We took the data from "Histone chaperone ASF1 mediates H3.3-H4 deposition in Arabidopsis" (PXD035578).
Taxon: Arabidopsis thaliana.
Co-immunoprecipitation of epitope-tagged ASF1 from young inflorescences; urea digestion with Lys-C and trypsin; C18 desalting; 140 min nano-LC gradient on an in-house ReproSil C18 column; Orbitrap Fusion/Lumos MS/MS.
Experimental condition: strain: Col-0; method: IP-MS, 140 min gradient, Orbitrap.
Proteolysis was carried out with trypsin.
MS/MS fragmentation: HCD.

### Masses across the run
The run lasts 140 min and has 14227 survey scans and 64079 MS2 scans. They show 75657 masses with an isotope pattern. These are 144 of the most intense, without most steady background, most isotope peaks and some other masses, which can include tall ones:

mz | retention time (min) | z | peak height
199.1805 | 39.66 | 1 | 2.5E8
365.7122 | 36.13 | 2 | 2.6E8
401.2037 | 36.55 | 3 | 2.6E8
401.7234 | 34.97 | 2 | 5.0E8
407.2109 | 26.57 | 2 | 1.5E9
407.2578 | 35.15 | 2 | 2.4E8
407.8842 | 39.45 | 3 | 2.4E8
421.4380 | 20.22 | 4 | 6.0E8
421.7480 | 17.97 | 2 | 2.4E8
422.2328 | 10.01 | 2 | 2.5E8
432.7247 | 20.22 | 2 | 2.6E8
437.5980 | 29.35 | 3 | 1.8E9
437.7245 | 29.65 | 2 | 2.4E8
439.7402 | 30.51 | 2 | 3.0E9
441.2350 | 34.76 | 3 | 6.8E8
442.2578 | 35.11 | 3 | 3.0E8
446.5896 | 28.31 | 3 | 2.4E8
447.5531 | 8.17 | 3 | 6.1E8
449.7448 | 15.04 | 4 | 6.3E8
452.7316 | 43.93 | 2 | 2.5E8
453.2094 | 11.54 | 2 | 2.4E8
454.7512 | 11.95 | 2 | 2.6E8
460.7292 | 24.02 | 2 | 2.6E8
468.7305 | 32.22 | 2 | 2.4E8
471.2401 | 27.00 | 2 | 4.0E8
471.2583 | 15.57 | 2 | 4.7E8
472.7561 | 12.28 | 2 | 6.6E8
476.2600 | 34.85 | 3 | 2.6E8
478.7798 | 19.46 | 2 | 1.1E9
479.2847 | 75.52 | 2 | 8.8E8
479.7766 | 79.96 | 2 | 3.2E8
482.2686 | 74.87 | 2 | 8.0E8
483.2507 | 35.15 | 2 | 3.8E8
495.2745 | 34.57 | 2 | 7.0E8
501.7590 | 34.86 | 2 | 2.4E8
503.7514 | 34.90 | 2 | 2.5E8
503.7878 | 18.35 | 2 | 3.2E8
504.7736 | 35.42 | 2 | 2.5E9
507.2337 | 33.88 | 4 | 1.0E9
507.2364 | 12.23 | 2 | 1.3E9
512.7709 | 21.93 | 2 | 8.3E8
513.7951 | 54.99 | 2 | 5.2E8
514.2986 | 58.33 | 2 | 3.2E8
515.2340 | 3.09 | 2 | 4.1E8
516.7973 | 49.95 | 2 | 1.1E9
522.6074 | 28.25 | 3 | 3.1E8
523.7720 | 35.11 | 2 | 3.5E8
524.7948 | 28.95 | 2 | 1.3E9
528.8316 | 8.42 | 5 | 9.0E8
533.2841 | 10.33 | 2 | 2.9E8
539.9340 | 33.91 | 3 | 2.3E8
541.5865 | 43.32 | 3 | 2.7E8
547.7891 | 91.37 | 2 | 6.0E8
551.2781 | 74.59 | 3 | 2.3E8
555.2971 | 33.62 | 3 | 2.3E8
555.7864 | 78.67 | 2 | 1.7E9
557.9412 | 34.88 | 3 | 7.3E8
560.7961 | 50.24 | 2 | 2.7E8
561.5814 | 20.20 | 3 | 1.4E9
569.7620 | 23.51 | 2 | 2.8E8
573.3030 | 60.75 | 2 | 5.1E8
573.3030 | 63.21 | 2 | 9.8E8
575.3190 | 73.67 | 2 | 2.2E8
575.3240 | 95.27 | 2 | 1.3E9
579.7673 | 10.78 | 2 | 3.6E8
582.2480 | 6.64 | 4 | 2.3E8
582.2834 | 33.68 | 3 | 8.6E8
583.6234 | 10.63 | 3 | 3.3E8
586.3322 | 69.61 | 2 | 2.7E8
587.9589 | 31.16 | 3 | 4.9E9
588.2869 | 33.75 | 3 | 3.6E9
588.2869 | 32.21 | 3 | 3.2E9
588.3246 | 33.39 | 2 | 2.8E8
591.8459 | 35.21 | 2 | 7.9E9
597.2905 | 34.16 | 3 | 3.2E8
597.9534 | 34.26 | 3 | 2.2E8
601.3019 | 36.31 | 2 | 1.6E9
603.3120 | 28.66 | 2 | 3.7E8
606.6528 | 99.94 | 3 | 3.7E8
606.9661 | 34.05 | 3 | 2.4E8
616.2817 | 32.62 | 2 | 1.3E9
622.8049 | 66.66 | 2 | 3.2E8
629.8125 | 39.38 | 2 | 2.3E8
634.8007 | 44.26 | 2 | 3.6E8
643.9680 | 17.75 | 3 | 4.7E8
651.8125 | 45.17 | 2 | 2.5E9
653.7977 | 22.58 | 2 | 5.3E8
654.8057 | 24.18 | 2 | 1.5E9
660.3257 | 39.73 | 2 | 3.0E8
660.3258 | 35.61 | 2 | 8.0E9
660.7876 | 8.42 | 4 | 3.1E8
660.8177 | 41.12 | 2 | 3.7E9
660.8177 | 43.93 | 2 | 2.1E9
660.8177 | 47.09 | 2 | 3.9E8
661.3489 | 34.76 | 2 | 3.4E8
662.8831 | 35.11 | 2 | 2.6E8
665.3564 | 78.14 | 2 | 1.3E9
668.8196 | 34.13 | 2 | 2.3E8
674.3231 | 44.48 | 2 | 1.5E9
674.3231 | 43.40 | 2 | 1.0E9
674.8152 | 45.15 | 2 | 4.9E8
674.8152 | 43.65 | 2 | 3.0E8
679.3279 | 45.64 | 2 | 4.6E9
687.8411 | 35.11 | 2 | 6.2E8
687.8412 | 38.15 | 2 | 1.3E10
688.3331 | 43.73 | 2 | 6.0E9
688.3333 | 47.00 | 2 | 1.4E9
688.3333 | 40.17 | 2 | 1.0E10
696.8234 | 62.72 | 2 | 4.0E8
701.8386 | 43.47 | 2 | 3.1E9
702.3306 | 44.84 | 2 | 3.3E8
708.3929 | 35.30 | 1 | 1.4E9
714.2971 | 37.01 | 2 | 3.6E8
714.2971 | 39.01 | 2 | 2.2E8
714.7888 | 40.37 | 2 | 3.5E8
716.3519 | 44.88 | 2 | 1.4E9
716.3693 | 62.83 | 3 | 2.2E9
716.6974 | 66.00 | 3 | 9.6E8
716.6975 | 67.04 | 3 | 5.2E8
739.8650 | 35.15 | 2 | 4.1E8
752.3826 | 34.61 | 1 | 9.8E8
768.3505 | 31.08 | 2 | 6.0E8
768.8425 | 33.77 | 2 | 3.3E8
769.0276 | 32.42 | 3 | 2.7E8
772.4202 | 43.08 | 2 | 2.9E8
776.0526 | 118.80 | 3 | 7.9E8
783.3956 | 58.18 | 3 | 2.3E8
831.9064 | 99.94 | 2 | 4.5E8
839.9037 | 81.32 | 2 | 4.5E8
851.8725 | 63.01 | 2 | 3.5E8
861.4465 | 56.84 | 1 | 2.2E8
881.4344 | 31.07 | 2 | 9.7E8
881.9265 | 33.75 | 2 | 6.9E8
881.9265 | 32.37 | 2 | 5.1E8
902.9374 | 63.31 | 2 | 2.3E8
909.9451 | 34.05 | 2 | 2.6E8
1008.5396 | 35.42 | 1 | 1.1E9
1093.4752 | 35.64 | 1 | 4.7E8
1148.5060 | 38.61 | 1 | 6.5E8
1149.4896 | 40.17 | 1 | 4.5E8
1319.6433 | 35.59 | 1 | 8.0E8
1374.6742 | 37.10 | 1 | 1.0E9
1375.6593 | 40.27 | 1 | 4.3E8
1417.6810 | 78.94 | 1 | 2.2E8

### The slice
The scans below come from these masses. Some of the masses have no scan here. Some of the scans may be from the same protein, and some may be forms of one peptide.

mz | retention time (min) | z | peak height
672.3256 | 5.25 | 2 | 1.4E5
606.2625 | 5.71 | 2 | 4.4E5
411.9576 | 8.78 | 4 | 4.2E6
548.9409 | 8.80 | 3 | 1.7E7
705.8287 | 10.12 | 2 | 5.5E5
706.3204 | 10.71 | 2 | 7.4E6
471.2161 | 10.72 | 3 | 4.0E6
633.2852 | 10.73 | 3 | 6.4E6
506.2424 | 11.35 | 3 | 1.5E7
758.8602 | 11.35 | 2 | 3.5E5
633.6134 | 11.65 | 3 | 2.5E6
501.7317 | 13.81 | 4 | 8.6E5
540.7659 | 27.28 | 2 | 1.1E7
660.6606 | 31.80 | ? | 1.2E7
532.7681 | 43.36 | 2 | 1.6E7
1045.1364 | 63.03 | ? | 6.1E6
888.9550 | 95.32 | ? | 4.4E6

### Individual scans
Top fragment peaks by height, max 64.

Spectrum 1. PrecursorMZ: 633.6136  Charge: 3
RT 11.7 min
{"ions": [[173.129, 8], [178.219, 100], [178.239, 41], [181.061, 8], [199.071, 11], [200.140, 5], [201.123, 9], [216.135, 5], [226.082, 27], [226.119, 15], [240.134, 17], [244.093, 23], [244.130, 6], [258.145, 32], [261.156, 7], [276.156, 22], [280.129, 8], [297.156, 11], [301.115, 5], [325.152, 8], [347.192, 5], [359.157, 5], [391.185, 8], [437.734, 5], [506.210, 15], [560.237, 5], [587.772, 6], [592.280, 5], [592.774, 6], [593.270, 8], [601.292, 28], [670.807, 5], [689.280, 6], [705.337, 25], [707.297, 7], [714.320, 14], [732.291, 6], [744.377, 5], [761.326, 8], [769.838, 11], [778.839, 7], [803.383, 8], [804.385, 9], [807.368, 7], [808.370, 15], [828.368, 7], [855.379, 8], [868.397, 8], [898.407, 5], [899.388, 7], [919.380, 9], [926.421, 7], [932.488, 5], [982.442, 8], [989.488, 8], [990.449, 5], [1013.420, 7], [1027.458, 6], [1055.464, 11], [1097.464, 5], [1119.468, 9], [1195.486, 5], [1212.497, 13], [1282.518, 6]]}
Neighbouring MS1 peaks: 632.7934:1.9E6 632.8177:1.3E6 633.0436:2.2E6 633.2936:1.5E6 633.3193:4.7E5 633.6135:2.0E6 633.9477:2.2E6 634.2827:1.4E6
Likeliest peptide: ENVESKDN[Deamidated]NYAKDDEK, 0.90; alternatively ENVESKDNN[Deamidated]YAKDDEK, 0.10
From: DEK domain-containing chromatin-associated protein 3 (DEK3, Q9SUA1)
Fragment matches, taking the likeliest candidate: 276.156 is y2+ +EK; 391.185 is y3+ +D; 506.210 is y4+ +D; 705.337 is y6+ +AK; 868.397 is y7+ +Y; 982.442 is y8+ +N; 1097.464 is y9+ +N[Deamidated]; 1212.497 is y10+ +D; 670.807 is y11++ +K; 714.320 is y12++ +S; 778.839 is y13++ +E; 828.368 is y14++ +V; 244.093 is b2+ +EN; 258.145 is y2-H2O+; 1195.486 is y10-NH3+; 769.838 is y13-H2O++; 226.082 is b2-H2O+; 325.152 is b3-H2O+; 899.388 is b8-H2O+; 1013.420 is b9-H2O+; 359.157 is int. KDN[Deamidated]

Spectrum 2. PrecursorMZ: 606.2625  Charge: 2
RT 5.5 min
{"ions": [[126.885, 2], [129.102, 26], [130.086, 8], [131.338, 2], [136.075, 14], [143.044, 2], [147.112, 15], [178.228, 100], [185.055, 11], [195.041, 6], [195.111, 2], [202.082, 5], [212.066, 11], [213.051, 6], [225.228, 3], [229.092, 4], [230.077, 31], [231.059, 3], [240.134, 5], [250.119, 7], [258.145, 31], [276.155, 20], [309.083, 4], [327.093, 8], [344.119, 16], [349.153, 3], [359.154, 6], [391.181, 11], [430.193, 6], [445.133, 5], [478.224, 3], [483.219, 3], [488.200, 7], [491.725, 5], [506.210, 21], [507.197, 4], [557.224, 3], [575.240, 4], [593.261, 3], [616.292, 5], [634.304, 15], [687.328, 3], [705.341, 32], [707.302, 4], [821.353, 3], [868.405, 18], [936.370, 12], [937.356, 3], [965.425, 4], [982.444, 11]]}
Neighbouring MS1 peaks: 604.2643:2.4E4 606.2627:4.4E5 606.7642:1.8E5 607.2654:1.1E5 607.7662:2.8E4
Compared with scan 1, this peptide measures about 687.31 Da lighter. Shared peaks include that scan's y2+, y3+, y4+, y6+, y7+ and y8+.
Likeliest peptide: DNNYAKDDEK, 0.99
From: DEK domain-containing chromatin-associated protein 3 (DEK3, Q9SUA1)
Fragment matches: 147.112 is y1+ +K; 276.155 is y2+ +E; 391.181 is y3+ +D; 506.210 is y4+ +D; 634.304 is y5+ +K; 705.341 is y6+ +A; 868.405 is y7+ +Y; 982.444 is y8+ +N; 491.725 is y8++; 230.077 is b2+ +DN; 344.119 is b3+ +N; 936.370 is b8+; 129.102 is y1-H2O+; 130.086 is y1-NH3+; 258.145 is y2-H2O+; 488.200 is y4-H2O+; 616.292 is y5-H2O+; 687.328 is y6-H2O+; 965.425 is y8-NH3+; 212.066 is b2-H2O+; 213.051 is b2-NH3+; 327.093 is b3-NH3+; 202.082 is a2+; 229.092 is int. NN; 231.059 is int. DD; 349.153 is int. NYA; 359.154 is int. KDD; 430.193 is int. AKDD; 136.075 is imm. Y

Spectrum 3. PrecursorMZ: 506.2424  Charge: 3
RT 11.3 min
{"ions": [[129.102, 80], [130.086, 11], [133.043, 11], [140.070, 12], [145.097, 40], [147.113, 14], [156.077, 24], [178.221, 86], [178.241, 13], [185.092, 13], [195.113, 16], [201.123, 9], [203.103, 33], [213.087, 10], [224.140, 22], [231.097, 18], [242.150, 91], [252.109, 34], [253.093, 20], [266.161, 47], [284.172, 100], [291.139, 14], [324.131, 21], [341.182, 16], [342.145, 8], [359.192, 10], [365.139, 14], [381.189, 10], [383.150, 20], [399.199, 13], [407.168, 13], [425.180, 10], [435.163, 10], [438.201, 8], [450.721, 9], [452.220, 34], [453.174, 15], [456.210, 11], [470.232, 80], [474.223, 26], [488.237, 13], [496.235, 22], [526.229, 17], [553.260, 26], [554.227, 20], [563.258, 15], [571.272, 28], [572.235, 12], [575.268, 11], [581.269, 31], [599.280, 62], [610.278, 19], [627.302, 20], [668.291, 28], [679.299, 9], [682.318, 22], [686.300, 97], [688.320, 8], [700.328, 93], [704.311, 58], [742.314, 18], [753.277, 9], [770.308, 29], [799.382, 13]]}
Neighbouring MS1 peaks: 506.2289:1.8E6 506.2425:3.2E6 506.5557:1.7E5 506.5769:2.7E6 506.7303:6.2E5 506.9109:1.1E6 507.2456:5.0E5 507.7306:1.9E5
Likeliest peptide: ETKETDITEADHK, 0.99
From: DEK domain-containing chromatin-associated protein 3 (DEK3, Q9SUA1)
Fragment matches: 147.113 is y1+ +K; 284.172 is y2+ +H; 399.199 is y3+ +D; 470.232 is y4+ +A; 599.280 is y5+ +E; 700.328 is y6+ +T; 231.097 is b2+ +ET; 359.192 is b3+ +K; 488.237 is b4+ +E; 704.311 is b6+ +TD; 129.102 is y1-H2O+; 130.086 is y1-NH3+; 266.161 is y2-H2O+; 381.189 is y3-H2O+; 452.220 is y4-H2O+; 581.269 is y5-H2O+; 291.139 is y5-H2O++; 682.318 is y6-H2O+; 456.210 is y8-NH3++; 213.087 is b2-H2O+; 341.182 is b3-H2O+; 571.272 is b5-H2O+; 686.300 is b6-H2O+; 799.382 is b7-H2O+; 450.721 is b8-H2O++; 203.103 is a2+; 253.093 is int. DH; 324.131 is int. ADH; 453.174 is int. EADH; 474.223 is int. KETD

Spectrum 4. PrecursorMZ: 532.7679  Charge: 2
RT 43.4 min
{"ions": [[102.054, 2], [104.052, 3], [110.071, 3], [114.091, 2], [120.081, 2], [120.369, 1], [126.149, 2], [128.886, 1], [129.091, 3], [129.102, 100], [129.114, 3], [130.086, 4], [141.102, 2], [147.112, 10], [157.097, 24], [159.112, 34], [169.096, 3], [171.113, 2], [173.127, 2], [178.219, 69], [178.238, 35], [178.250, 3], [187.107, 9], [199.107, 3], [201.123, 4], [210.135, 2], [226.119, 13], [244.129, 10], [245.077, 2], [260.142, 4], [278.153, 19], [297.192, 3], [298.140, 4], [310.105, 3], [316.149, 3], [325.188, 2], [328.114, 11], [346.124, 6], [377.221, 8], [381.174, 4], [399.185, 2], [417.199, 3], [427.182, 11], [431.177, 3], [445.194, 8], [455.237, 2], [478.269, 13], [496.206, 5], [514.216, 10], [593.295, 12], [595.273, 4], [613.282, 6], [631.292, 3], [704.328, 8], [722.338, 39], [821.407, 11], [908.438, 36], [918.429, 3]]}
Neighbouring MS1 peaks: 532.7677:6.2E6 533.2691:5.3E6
Likeliest peptide: GVSVEDTVMK, 0.99
From: DEK domain-containing chromatin-associated protein 3 (DEK3, Q9SUA1)
Fragment matches: 147.112 is y1+ +K; 278.153 is y2+ +M; 377.221 is y3+ +V; 478.269 is y4+ +T; 593.295 is y5+ +D; 722.338 is y6+ +E; 821.407 is y7+ +V; 908.438 is y8+ +S; 157.097 is b2+ +GV; 244.129 is b3+ +S; 918.429 is b9+; 130.086 is y1-NH3+; 260.142 is y2-H2O+; 704.328 is y6-H2O+; 226.119 is b3-H2O+; 325.188 is b4-H2O+; 129.102 is a2+; 159.112 is int. VS-CO; 169.096 is int. VS-H2O; 173.127 is int. TV-CO; 187.107 is int. VS; 201.123 is int. TV; 245.077 is int. ED; 298.140 is int. SVE-H2O; 316.149 is int. SVE; 328.114 is int. EDT-H2O; 346.124 is int. EDT; 431.177 is int. SVED; 445.194 is int. VEDT; 102.054 is imm. E; 104.052 is imm. M

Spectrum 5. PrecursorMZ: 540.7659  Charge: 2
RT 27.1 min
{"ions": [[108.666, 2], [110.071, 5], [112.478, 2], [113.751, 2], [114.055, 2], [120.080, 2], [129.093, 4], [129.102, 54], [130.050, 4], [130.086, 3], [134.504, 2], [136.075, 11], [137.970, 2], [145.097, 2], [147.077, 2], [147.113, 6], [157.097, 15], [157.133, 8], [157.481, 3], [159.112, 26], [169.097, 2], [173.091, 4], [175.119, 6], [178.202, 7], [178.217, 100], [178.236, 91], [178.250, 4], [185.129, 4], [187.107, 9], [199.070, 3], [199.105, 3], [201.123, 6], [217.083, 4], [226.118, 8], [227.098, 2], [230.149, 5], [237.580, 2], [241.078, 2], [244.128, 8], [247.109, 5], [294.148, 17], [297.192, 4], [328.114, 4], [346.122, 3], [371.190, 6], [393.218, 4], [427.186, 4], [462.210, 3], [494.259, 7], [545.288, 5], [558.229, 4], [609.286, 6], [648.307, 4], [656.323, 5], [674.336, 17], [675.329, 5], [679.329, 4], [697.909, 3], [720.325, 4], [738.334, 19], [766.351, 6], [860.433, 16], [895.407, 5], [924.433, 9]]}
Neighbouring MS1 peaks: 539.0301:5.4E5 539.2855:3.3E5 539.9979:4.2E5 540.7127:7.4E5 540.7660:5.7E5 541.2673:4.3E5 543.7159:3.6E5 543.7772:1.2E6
Relative to scan 4, this peptide measures about 16.00 Da heavier. Shared peaks include that scan's b2+, b3+ and y1+. Shifted by that mass: scan 4's y2+ to 294.148, y3+ to 393.218, y4+ to 494.259, y5+ to 609.286, y6+ to 738.334.
Likeliest peptide: GVSVEDTVM[Oxidation]K, 0.99
From: DEK domain-containing chromatin-associated protein 3 (DEK3, Q9SUA1)
Fragment matches: 147.113 is y1+ +K; 294.148 is y2+ +M[Oxidation]; 393.218 is y3+ +V; 494.259 is y4+ +T; 609.286 is y5+ +D; 738.334 is y6+ +E; 924.433 is y8+ +SV; 157.097 is b2+ +GV; 244.128 is b3+ +S; 130.086 is y1-NH3+; 230.149 is y2-CH4SO+; 545.288 is y5-CH4SO+; 674.336 is y6-CH4SO+; 720.325 is y6-H2O+; 860.433 is y8-CH4SO+; 226.118 is b3-H2O+; 129.102 is a2+; 328.114 is int. EDT-H2O; 346.122 is int. EDT

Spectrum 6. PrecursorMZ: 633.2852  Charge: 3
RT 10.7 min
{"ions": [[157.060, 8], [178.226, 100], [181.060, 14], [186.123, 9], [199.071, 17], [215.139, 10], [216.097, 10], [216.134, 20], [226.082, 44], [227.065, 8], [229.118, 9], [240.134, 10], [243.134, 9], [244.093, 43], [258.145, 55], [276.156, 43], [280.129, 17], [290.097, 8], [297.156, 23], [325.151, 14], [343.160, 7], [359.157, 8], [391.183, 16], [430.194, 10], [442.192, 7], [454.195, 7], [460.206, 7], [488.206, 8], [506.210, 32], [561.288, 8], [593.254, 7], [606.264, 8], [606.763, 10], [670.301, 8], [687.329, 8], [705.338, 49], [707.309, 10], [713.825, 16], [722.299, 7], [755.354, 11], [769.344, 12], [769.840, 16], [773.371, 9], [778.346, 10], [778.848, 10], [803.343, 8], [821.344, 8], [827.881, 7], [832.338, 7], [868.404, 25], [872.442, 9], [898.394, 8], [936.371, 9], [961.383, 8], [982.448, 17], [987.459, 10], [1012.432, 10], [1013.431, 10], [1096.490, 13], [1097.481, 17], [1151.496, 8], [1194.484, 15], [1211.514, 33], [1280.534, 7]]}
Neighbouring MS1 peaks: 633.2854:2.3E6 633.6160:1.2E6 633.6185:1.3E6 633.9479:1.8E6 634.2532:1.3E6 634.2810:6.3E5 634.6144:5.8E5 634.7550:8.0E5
Against scan 1, the neutral mass is about 0.99 Da lighter. Shared peaks include that scan's b2+, y2+, y3+, y4+, y6+, y7+ and y8+. Moved by the same mass, divided by the ion's charge: that scan's y9+ to 1096.490, y10+ to 1211.514, y12++ to 713.825, y13++ to 778.346, y14++ to 827.881.
Likeliest peptide: ENVESKDNNYAKDDEK, 0.99
From: DEK domain-containing chromatin-associated protein 3 (DEK3, Q9SUA1)
Fragment matches: 276.156 is y2+ +EK; 391.183 is y3+ +D; 506.210 is y4+ +D; 705.338 is y6+ +AK; 868.404 is y7+ +Y; 982.448 is y8+ +N; 1096.490 is y9+ +N; 1211.514 is y10+ +D; 606.264 is y10++; 713.825 is y12++ +SK; 778.346 is y13++ +E; 827.881 is y14++ +V; 244.093 is b2+ +EN; 343.160 is b3+ +V; 687.329 is b6+ +ESK; 258.145 is y2-H2O+; 1194.484 is y10-NH3+; 769.344 is y13-H2O++; 769.840 is y13-NH3++; 226.082 is b2-H2O+; 227.065 is b2-NH3+; 325.151 is b3-H2O+; 454.195 is b4-H2O+; 898.394 is b8-H2O+; 1012.432 is b9-H2O+; 803.343 is b14-NH3++; 216.097 is a2+; 216.134 is int. SK; 229.118 is int. VE; 359.157 is int. KDD; 430.194 is int. NVES; 460.206 is int. ESKD; 606.763 is y10++ isotope; 778.848 is y13++ isotope; 1013.431 is b9-H2O+ isotope

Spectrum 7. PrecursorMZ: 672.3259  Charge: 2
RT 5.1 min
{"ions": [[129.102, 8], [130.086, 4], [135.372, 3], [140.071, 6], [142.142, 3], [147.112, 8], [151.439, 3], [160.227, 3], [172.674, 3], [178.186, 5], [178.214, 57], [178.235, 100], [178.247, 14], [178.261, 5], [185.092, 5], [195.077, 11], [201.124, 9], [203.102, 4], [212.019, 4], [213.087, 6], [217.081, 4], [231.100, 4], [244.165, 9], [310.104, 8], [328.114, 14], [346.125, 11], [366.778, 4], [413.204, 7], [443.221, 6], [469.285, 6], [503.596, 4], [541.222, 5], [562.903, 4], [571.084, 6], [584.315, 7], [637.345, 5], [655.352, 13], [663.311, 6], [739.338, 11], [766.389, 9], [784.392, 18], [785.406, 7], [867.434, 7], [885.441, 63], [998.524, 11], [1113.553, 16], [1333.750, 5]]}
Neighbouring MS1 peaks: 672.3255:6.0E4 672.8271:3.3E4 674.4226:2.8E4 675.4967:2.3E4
Likeliest peptide: ETDITEADH[Carbamidomethyl]KK, 0.45; alternatively ETDITEADHK[Carbamidomethyl]K, 0.30
From: DEK domain-containing chromatin-associated protein 3 (DEK3, Q9SUA1), if the peptide is right
Fragment matches, taking the likeliest candidate: 147.112 is y1+ +K; 469.285 is y3+ +H[Carbamidomethyl]K; 584.315 is y4+ +D; 655.352 is y5+ +A; 784.392 is y6+ +E; 885.441 is y7+ +T; 443.221 is y7++; 998.524 is y8+ +I; 1113.553 is y9+ +D; 231.100 is b2+ +ET; 346.125 is b3+ +D; 129.102 is y1-H2O+; 130.086 is y1-NH3+; 637.345 is y5-H2O+; 766.389 is y6-H2O+; 867.434 is y7-H2O+; 213.087 is b2-H2O+; 328.114 is b3-H2O+; 203.102 is a2+; 663.311 is prec-H2O++; 217.081 is int. TD

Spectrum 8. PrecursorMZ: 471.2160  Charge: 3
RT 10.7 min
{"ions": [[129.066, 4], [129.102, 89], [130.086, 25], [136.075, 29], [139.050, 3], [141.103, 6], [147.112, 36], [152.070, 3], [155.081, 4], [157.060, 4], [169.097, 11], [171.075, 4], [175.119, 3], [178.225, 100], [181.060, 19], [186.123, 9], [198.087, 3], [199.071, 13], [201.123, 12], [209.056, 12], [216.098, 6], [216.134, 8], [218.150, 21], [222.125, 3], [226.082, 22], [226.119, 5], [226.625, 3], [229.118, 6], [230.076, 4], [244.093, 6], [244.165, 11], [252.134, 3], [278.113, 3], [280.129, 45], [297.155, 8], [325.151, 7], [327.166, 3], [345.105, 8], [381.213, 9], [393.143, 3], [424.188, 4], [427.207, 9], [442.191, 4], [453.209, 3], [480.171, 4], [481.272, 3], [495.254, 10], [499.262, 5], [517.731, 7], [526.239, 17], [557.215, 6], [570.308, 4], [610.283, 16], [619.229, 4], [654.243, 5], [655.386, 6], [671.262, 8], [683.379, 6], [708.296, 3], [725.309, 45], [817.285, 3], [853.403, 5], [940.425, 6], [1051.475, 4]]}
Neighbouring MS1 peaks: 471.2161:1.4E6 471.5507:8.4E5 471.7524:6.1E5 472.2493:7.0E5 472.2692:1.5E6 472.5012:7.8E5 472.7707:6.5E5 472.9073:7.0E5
Relative to scan 1, the neutral mass is about 487.19 Da lighter. Shared peaks include scan 1's b2+. Shifted by that mass: scan 1's y6+ to 218.150 (y2+ here), y7+ to 381.213 (y3+ here), y8+ to 495.254 (y4+ here), y9+ to 610.283 (y5+ here), y10+ to 725.309 (y6+ here).
Likeliest peptide: ENVESKDN[Deamidated]NYAK, 0.95
From: DEK domain-containing chromatin-associated protein 3 (DEK3, Q9SUA1)
Fragment matches: 147.112 is y1+ +K; 218.150 is y2+ +A; 381.213 is y3+ +Y; 495.254 is y4+ +N; 610.283 is y5+ +N[Deamidated]; 725.309 is y6+ +D; 853.403 is y7+ +K; 427.207 is y7++; 244.093 is b2+ +EN; 129.102 is y1-H2O+; 130.086 is y1-NH3+; 201.123 is y2-NH3+; 1051.475 is y9-H2O+; 526.239 is y9-H2O++; 226.082 is b2-H2O+; 325.151 is b3-H2O+; 216.098 is a2+; 345.105 is int. DN[Deamidated]N; 136.075 is imm. Y

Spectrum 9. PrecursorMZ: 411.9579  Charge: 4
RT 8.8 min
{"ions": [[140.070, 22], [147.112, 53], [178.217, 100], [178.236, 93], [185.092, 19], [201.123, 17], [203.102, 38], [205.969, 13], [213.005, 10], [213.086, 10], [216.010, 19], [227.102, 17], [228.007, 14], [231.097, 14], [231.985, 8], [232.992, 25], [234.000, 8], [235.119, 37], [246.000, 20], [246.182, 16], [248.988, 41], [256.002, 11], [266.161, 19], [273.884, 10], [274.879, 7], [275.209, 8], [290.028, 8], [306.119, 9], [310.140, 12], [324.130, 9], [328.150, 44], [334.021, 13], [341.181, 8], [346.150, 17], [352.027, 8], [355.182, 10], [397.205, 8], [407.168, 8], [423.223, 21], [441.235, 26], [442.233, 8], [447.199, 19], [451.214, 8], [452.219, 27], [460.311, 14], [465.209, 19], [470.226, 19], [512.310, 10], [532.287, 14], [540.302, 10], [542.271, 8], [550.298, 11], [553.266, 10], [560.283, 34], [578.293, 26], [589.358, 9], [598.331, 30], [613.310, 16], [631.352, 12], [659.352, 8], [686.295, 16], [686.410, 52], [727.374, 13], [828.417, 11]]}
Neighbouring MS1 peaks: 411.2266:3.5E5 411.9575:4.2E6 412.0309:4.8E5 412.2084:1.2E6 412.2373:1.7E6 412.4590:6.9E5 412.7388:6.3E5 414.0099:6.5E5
Relative to scan 3, the neutral mass is about 128.10 Da heavier. The peaks in common include scan 3's b2+ and y1+. Moved by the same mass: scan 3's y4+ to 598.331 (y5+ here), y5+ to 727.374 (y6+ here), y6+ to 828.417 (y7+ here).
Likeliest peptide: ETKETDITEADHKK, 0.90
From: DEK domain-containing chromatin-associated protein 3 (DEK3, Q9SUA1)
Fragment matches: 147.112 is y1+ +K; 275.209 is y2+ +K; 598.331 is y5+ +ADH; 727.374 is y6+ +E; 828.417 is y7+ +T; 231.097 is b2+ +ET; 355.182 is y6-H2O++; 213.086 is b2-H2O+; 341.181 is b3-H2O+; 470.226 is b4-H2O+; 686.295 is b6-H2O+; 451.214 is b8-NH3++; 203.102 is a2+

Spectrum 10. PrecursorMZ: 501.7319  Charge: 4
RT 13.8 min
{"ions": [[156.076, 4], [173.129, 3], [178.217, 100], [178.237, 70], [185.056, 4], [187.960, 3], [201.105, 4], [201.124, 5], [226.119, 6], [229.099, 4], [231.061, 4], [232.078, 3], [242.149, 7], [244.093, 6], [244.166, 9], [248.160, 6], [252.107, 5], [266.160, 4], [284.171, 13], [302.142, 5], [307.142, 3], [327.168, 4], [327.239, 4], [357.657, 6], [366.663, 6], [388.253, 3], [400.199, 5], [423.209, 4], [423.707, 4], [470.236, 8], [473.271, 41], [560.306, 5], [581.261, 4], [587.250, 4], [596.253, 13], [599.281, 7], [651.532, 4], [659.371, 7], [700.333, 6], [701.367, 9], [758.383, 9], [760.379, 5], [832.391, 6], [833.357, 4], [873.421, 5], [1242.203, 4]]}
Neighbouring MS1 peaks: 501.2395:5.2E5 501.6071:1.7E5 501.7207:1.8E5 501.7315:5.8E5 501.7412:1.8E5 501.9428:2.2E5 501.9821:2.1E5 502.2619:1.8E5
Against scan 3, the neutral mass is about 487.19 Da heavier. The peaks in common include scan 3's y2+, y4+, y5+ and y6+.
Likeliest peptide: DDEKETKETDITEADHK, 0.90
From: DEK domain-containing chromatin-associated protein 3 (DEK3, Q9SUA1)
Fragment matches: 284.171 is y2+ +HK; 470.236 is y4+ +AD; 599.281 is y5+ +E; 700.333 is y6+ +T; 231.061 is b2+ +DD; 596.253 is b10++; 266.160 is y2-H2O+; 581.261 is y5-H2O+; 587.250 is b10-H2O++

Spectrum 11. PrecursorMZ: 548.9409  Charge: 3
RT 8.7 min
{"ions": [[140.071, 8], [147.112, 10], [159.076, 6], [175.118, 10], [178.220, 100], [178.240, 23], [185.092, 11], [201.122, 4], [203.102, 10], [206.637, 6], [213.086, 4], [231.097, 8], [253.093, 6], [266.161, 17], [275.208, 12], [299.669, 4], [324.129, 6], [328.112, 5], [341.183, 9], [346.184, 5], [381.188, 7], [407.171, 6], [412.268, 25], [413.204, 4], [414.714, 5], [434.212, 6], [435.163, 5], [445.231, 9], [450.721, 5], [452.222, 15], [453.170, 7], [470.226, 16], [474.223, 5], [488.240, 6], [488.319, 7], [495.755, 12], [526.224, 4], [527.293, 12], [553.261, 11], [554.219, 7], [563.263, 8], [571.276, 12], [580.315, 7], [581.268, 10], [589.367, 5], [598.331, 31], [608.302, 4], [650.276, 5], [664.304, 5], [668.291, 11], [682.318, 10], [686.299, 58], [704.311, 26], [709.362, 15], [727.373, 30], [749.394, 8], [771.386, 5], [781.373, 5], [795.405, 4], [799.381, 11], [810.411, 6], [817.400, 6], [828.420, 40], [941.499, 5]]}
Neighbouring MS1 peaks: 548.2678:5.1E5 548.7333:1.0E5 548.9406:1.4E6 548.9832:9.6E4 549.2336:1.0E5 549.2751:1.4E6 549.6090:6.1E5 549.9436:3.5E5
The same neutral mass as scan 9, at another charge and at about the same time. Recurring here: that scan's b2+, y1+, y2+, y5+, y6+ and y7+.
Likeliest peptide: ETKETDITEADHKK, 0.99
From: DEK domain-containing chromatin-associated protein 3 (DEK3, Q9SUA1)
Fragment matches: 147.112 is y1+ +K; 275.208 is y2+ +K; 412.268 is y3+ +H; 206.637 is y3++; 527.293 is y4+ +D; 598.331 is y5+ +A; 299.669 is y5++; 727.373 is y6+ +E; 828.420 is y7+ +T; 414.714 is y7++; 941.499 is y8+ +I; 231.097 is b2+ +ET; 488.240 is b4+ +KE; 704.311 is b6+ +TD; 817.400 is b7+ +I; 580.315 is y5-H2O+; 709.362 is y6-H2O+; 810.411 is y7-H2O+; 213.086 is b2-H2O+; 341.183 is b3-H2O+; 470.226 is b4-H2O+; 571.276 is b5-H2O+; 686.299 is b6-H2O+; 799.381 is b7-H2O+; 450.721 is b8-H2O++; 203.102 is a2+; 253.093 is int. DH; 266.161 is int. HK; 324.129 is int. ADH; 381.188 is int. DHK; 452.222 is int. ADHK; 453.170 is int. EADH; 474.223 is int. KETD

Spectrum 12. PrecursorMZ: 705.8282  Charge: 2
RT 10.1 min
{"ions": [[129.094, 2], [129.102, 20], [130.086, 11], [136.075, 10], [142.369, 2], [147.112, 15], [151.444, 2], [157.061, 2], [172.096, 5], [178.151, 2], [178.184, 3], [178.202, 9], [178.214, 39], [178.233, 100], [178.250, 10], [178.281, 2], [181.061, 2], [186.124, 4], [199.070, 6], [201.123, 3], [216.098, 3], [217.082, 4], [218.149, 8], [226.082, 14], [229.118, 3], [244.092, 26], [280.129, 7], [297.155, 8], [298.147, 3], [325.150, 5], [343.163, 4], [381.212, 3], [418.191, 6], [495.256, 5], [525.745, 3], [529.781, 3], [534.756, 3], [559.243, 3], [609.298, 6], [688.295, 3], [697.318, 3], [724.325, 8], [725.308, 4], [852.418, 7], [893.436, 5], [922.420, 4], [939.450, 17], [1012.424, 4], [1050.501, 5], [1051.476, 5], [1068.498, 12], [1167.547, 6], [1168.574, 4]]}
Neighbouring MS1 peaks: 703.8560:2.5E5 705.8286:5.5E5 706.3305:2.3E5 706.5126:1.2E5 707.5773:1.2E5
Against scan 8, the neutral mass is about 0.98 Da lighter. Shared peaks include scan 8's b2+, y1+, y2+, y3+ and y4+. Moved by the same mass: that scan's y5+ to 609.298, y6+ to 724.325, y7+ to 852.418.
Likeliest peptide: ENVESKDNNYAK, 0.99
From: DEK domain-containing chromatin-associated protein 3 (DEK3, Q9SUA1)
Fragment matches: 147.112 is y1+ +K; 218.149 is y2+ +A; 381.212 is y3+ +Y; 495.256 is y4+ +N; 609.298 is y5+ +N; 724.325 is y6+ +D; 852.418 is y7+ +K; 939.450 is y8+ +S; 1068.498 is y9+ +E; 534.756 is y9++; 1167.547 is y10+ +V; 244.092 is b2+ +EN; 343.163 is b3+ +V; 559.243 is b5+ +ES; 129.102 is y1-H2O+; 130.086 is y1-NH3+; 201.123 is y2-NH3+; 922.420 is y8-NH3+; 1051.476 is y9-NH3+; 525.745 is y9-H2O++; 226.082 is b2-H2O+; 325.150 is b3-H2O+; 1012.424 is b9-H2O+; 216.098 is a2+; 697.318 is prec-NH3++; 199.070 is int. ES-H2O; 217.082 is int. ES; 229.118 is int. VE; 136.075 is imm. Y

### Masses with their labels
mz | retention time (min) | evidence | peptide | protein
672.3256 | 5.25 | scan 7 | ETDITEADH[Carbamidomethyl]KK (only a guess) | DEK3, if the peptide is right
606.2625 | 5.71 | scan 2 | DNNYAKDDEK | DEK3
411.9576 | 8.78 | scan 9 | ETKETDITEADHKK | DEK3
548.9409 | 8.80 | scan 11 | ETKETDITEADHKK | DEK3
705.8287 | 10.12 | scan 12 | ENVESKDNNYAK | DEK3
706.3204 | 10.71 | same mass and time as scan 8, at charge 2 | ENVESKDN[Deamidated]NYAK | DEK3
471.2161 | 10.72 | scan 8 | ENVESKDN[Deamidated]NYAK | DEK3
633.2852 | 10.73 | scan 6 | ENVESKDNNYAKDDEK | DEK3
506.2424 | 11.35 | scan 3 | ETKETDITEADHK | DEK3
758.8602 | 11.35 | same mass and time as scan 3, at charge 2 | ETKETDITEADHK | DEK3
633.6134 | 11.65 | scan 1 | ENVESKDN[Deamidated]NYAKDDEK (site uncertain) | DEK3
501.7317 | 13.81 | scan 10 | DDEKETKETDITEADHK | DEK3
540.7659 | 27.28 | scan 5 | GVSVEDTVM[Oxidation]K | DEK3
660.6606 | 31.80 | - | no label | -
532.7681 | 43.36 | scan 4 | GVSVEDTVMK | DEK3
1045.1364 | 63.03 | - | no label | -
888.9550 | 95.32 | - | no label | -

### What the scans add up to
- Scans 1, 2, 3, 4, 5, 6, 8, 9, 10, 11 and 12: 7 peptides of DEK domain-containing chromatin-associated protein 3 (DEK3, Q9SUA1). These scans cover residues 118-157 of its 763 residues. Scan 7 may belong here too.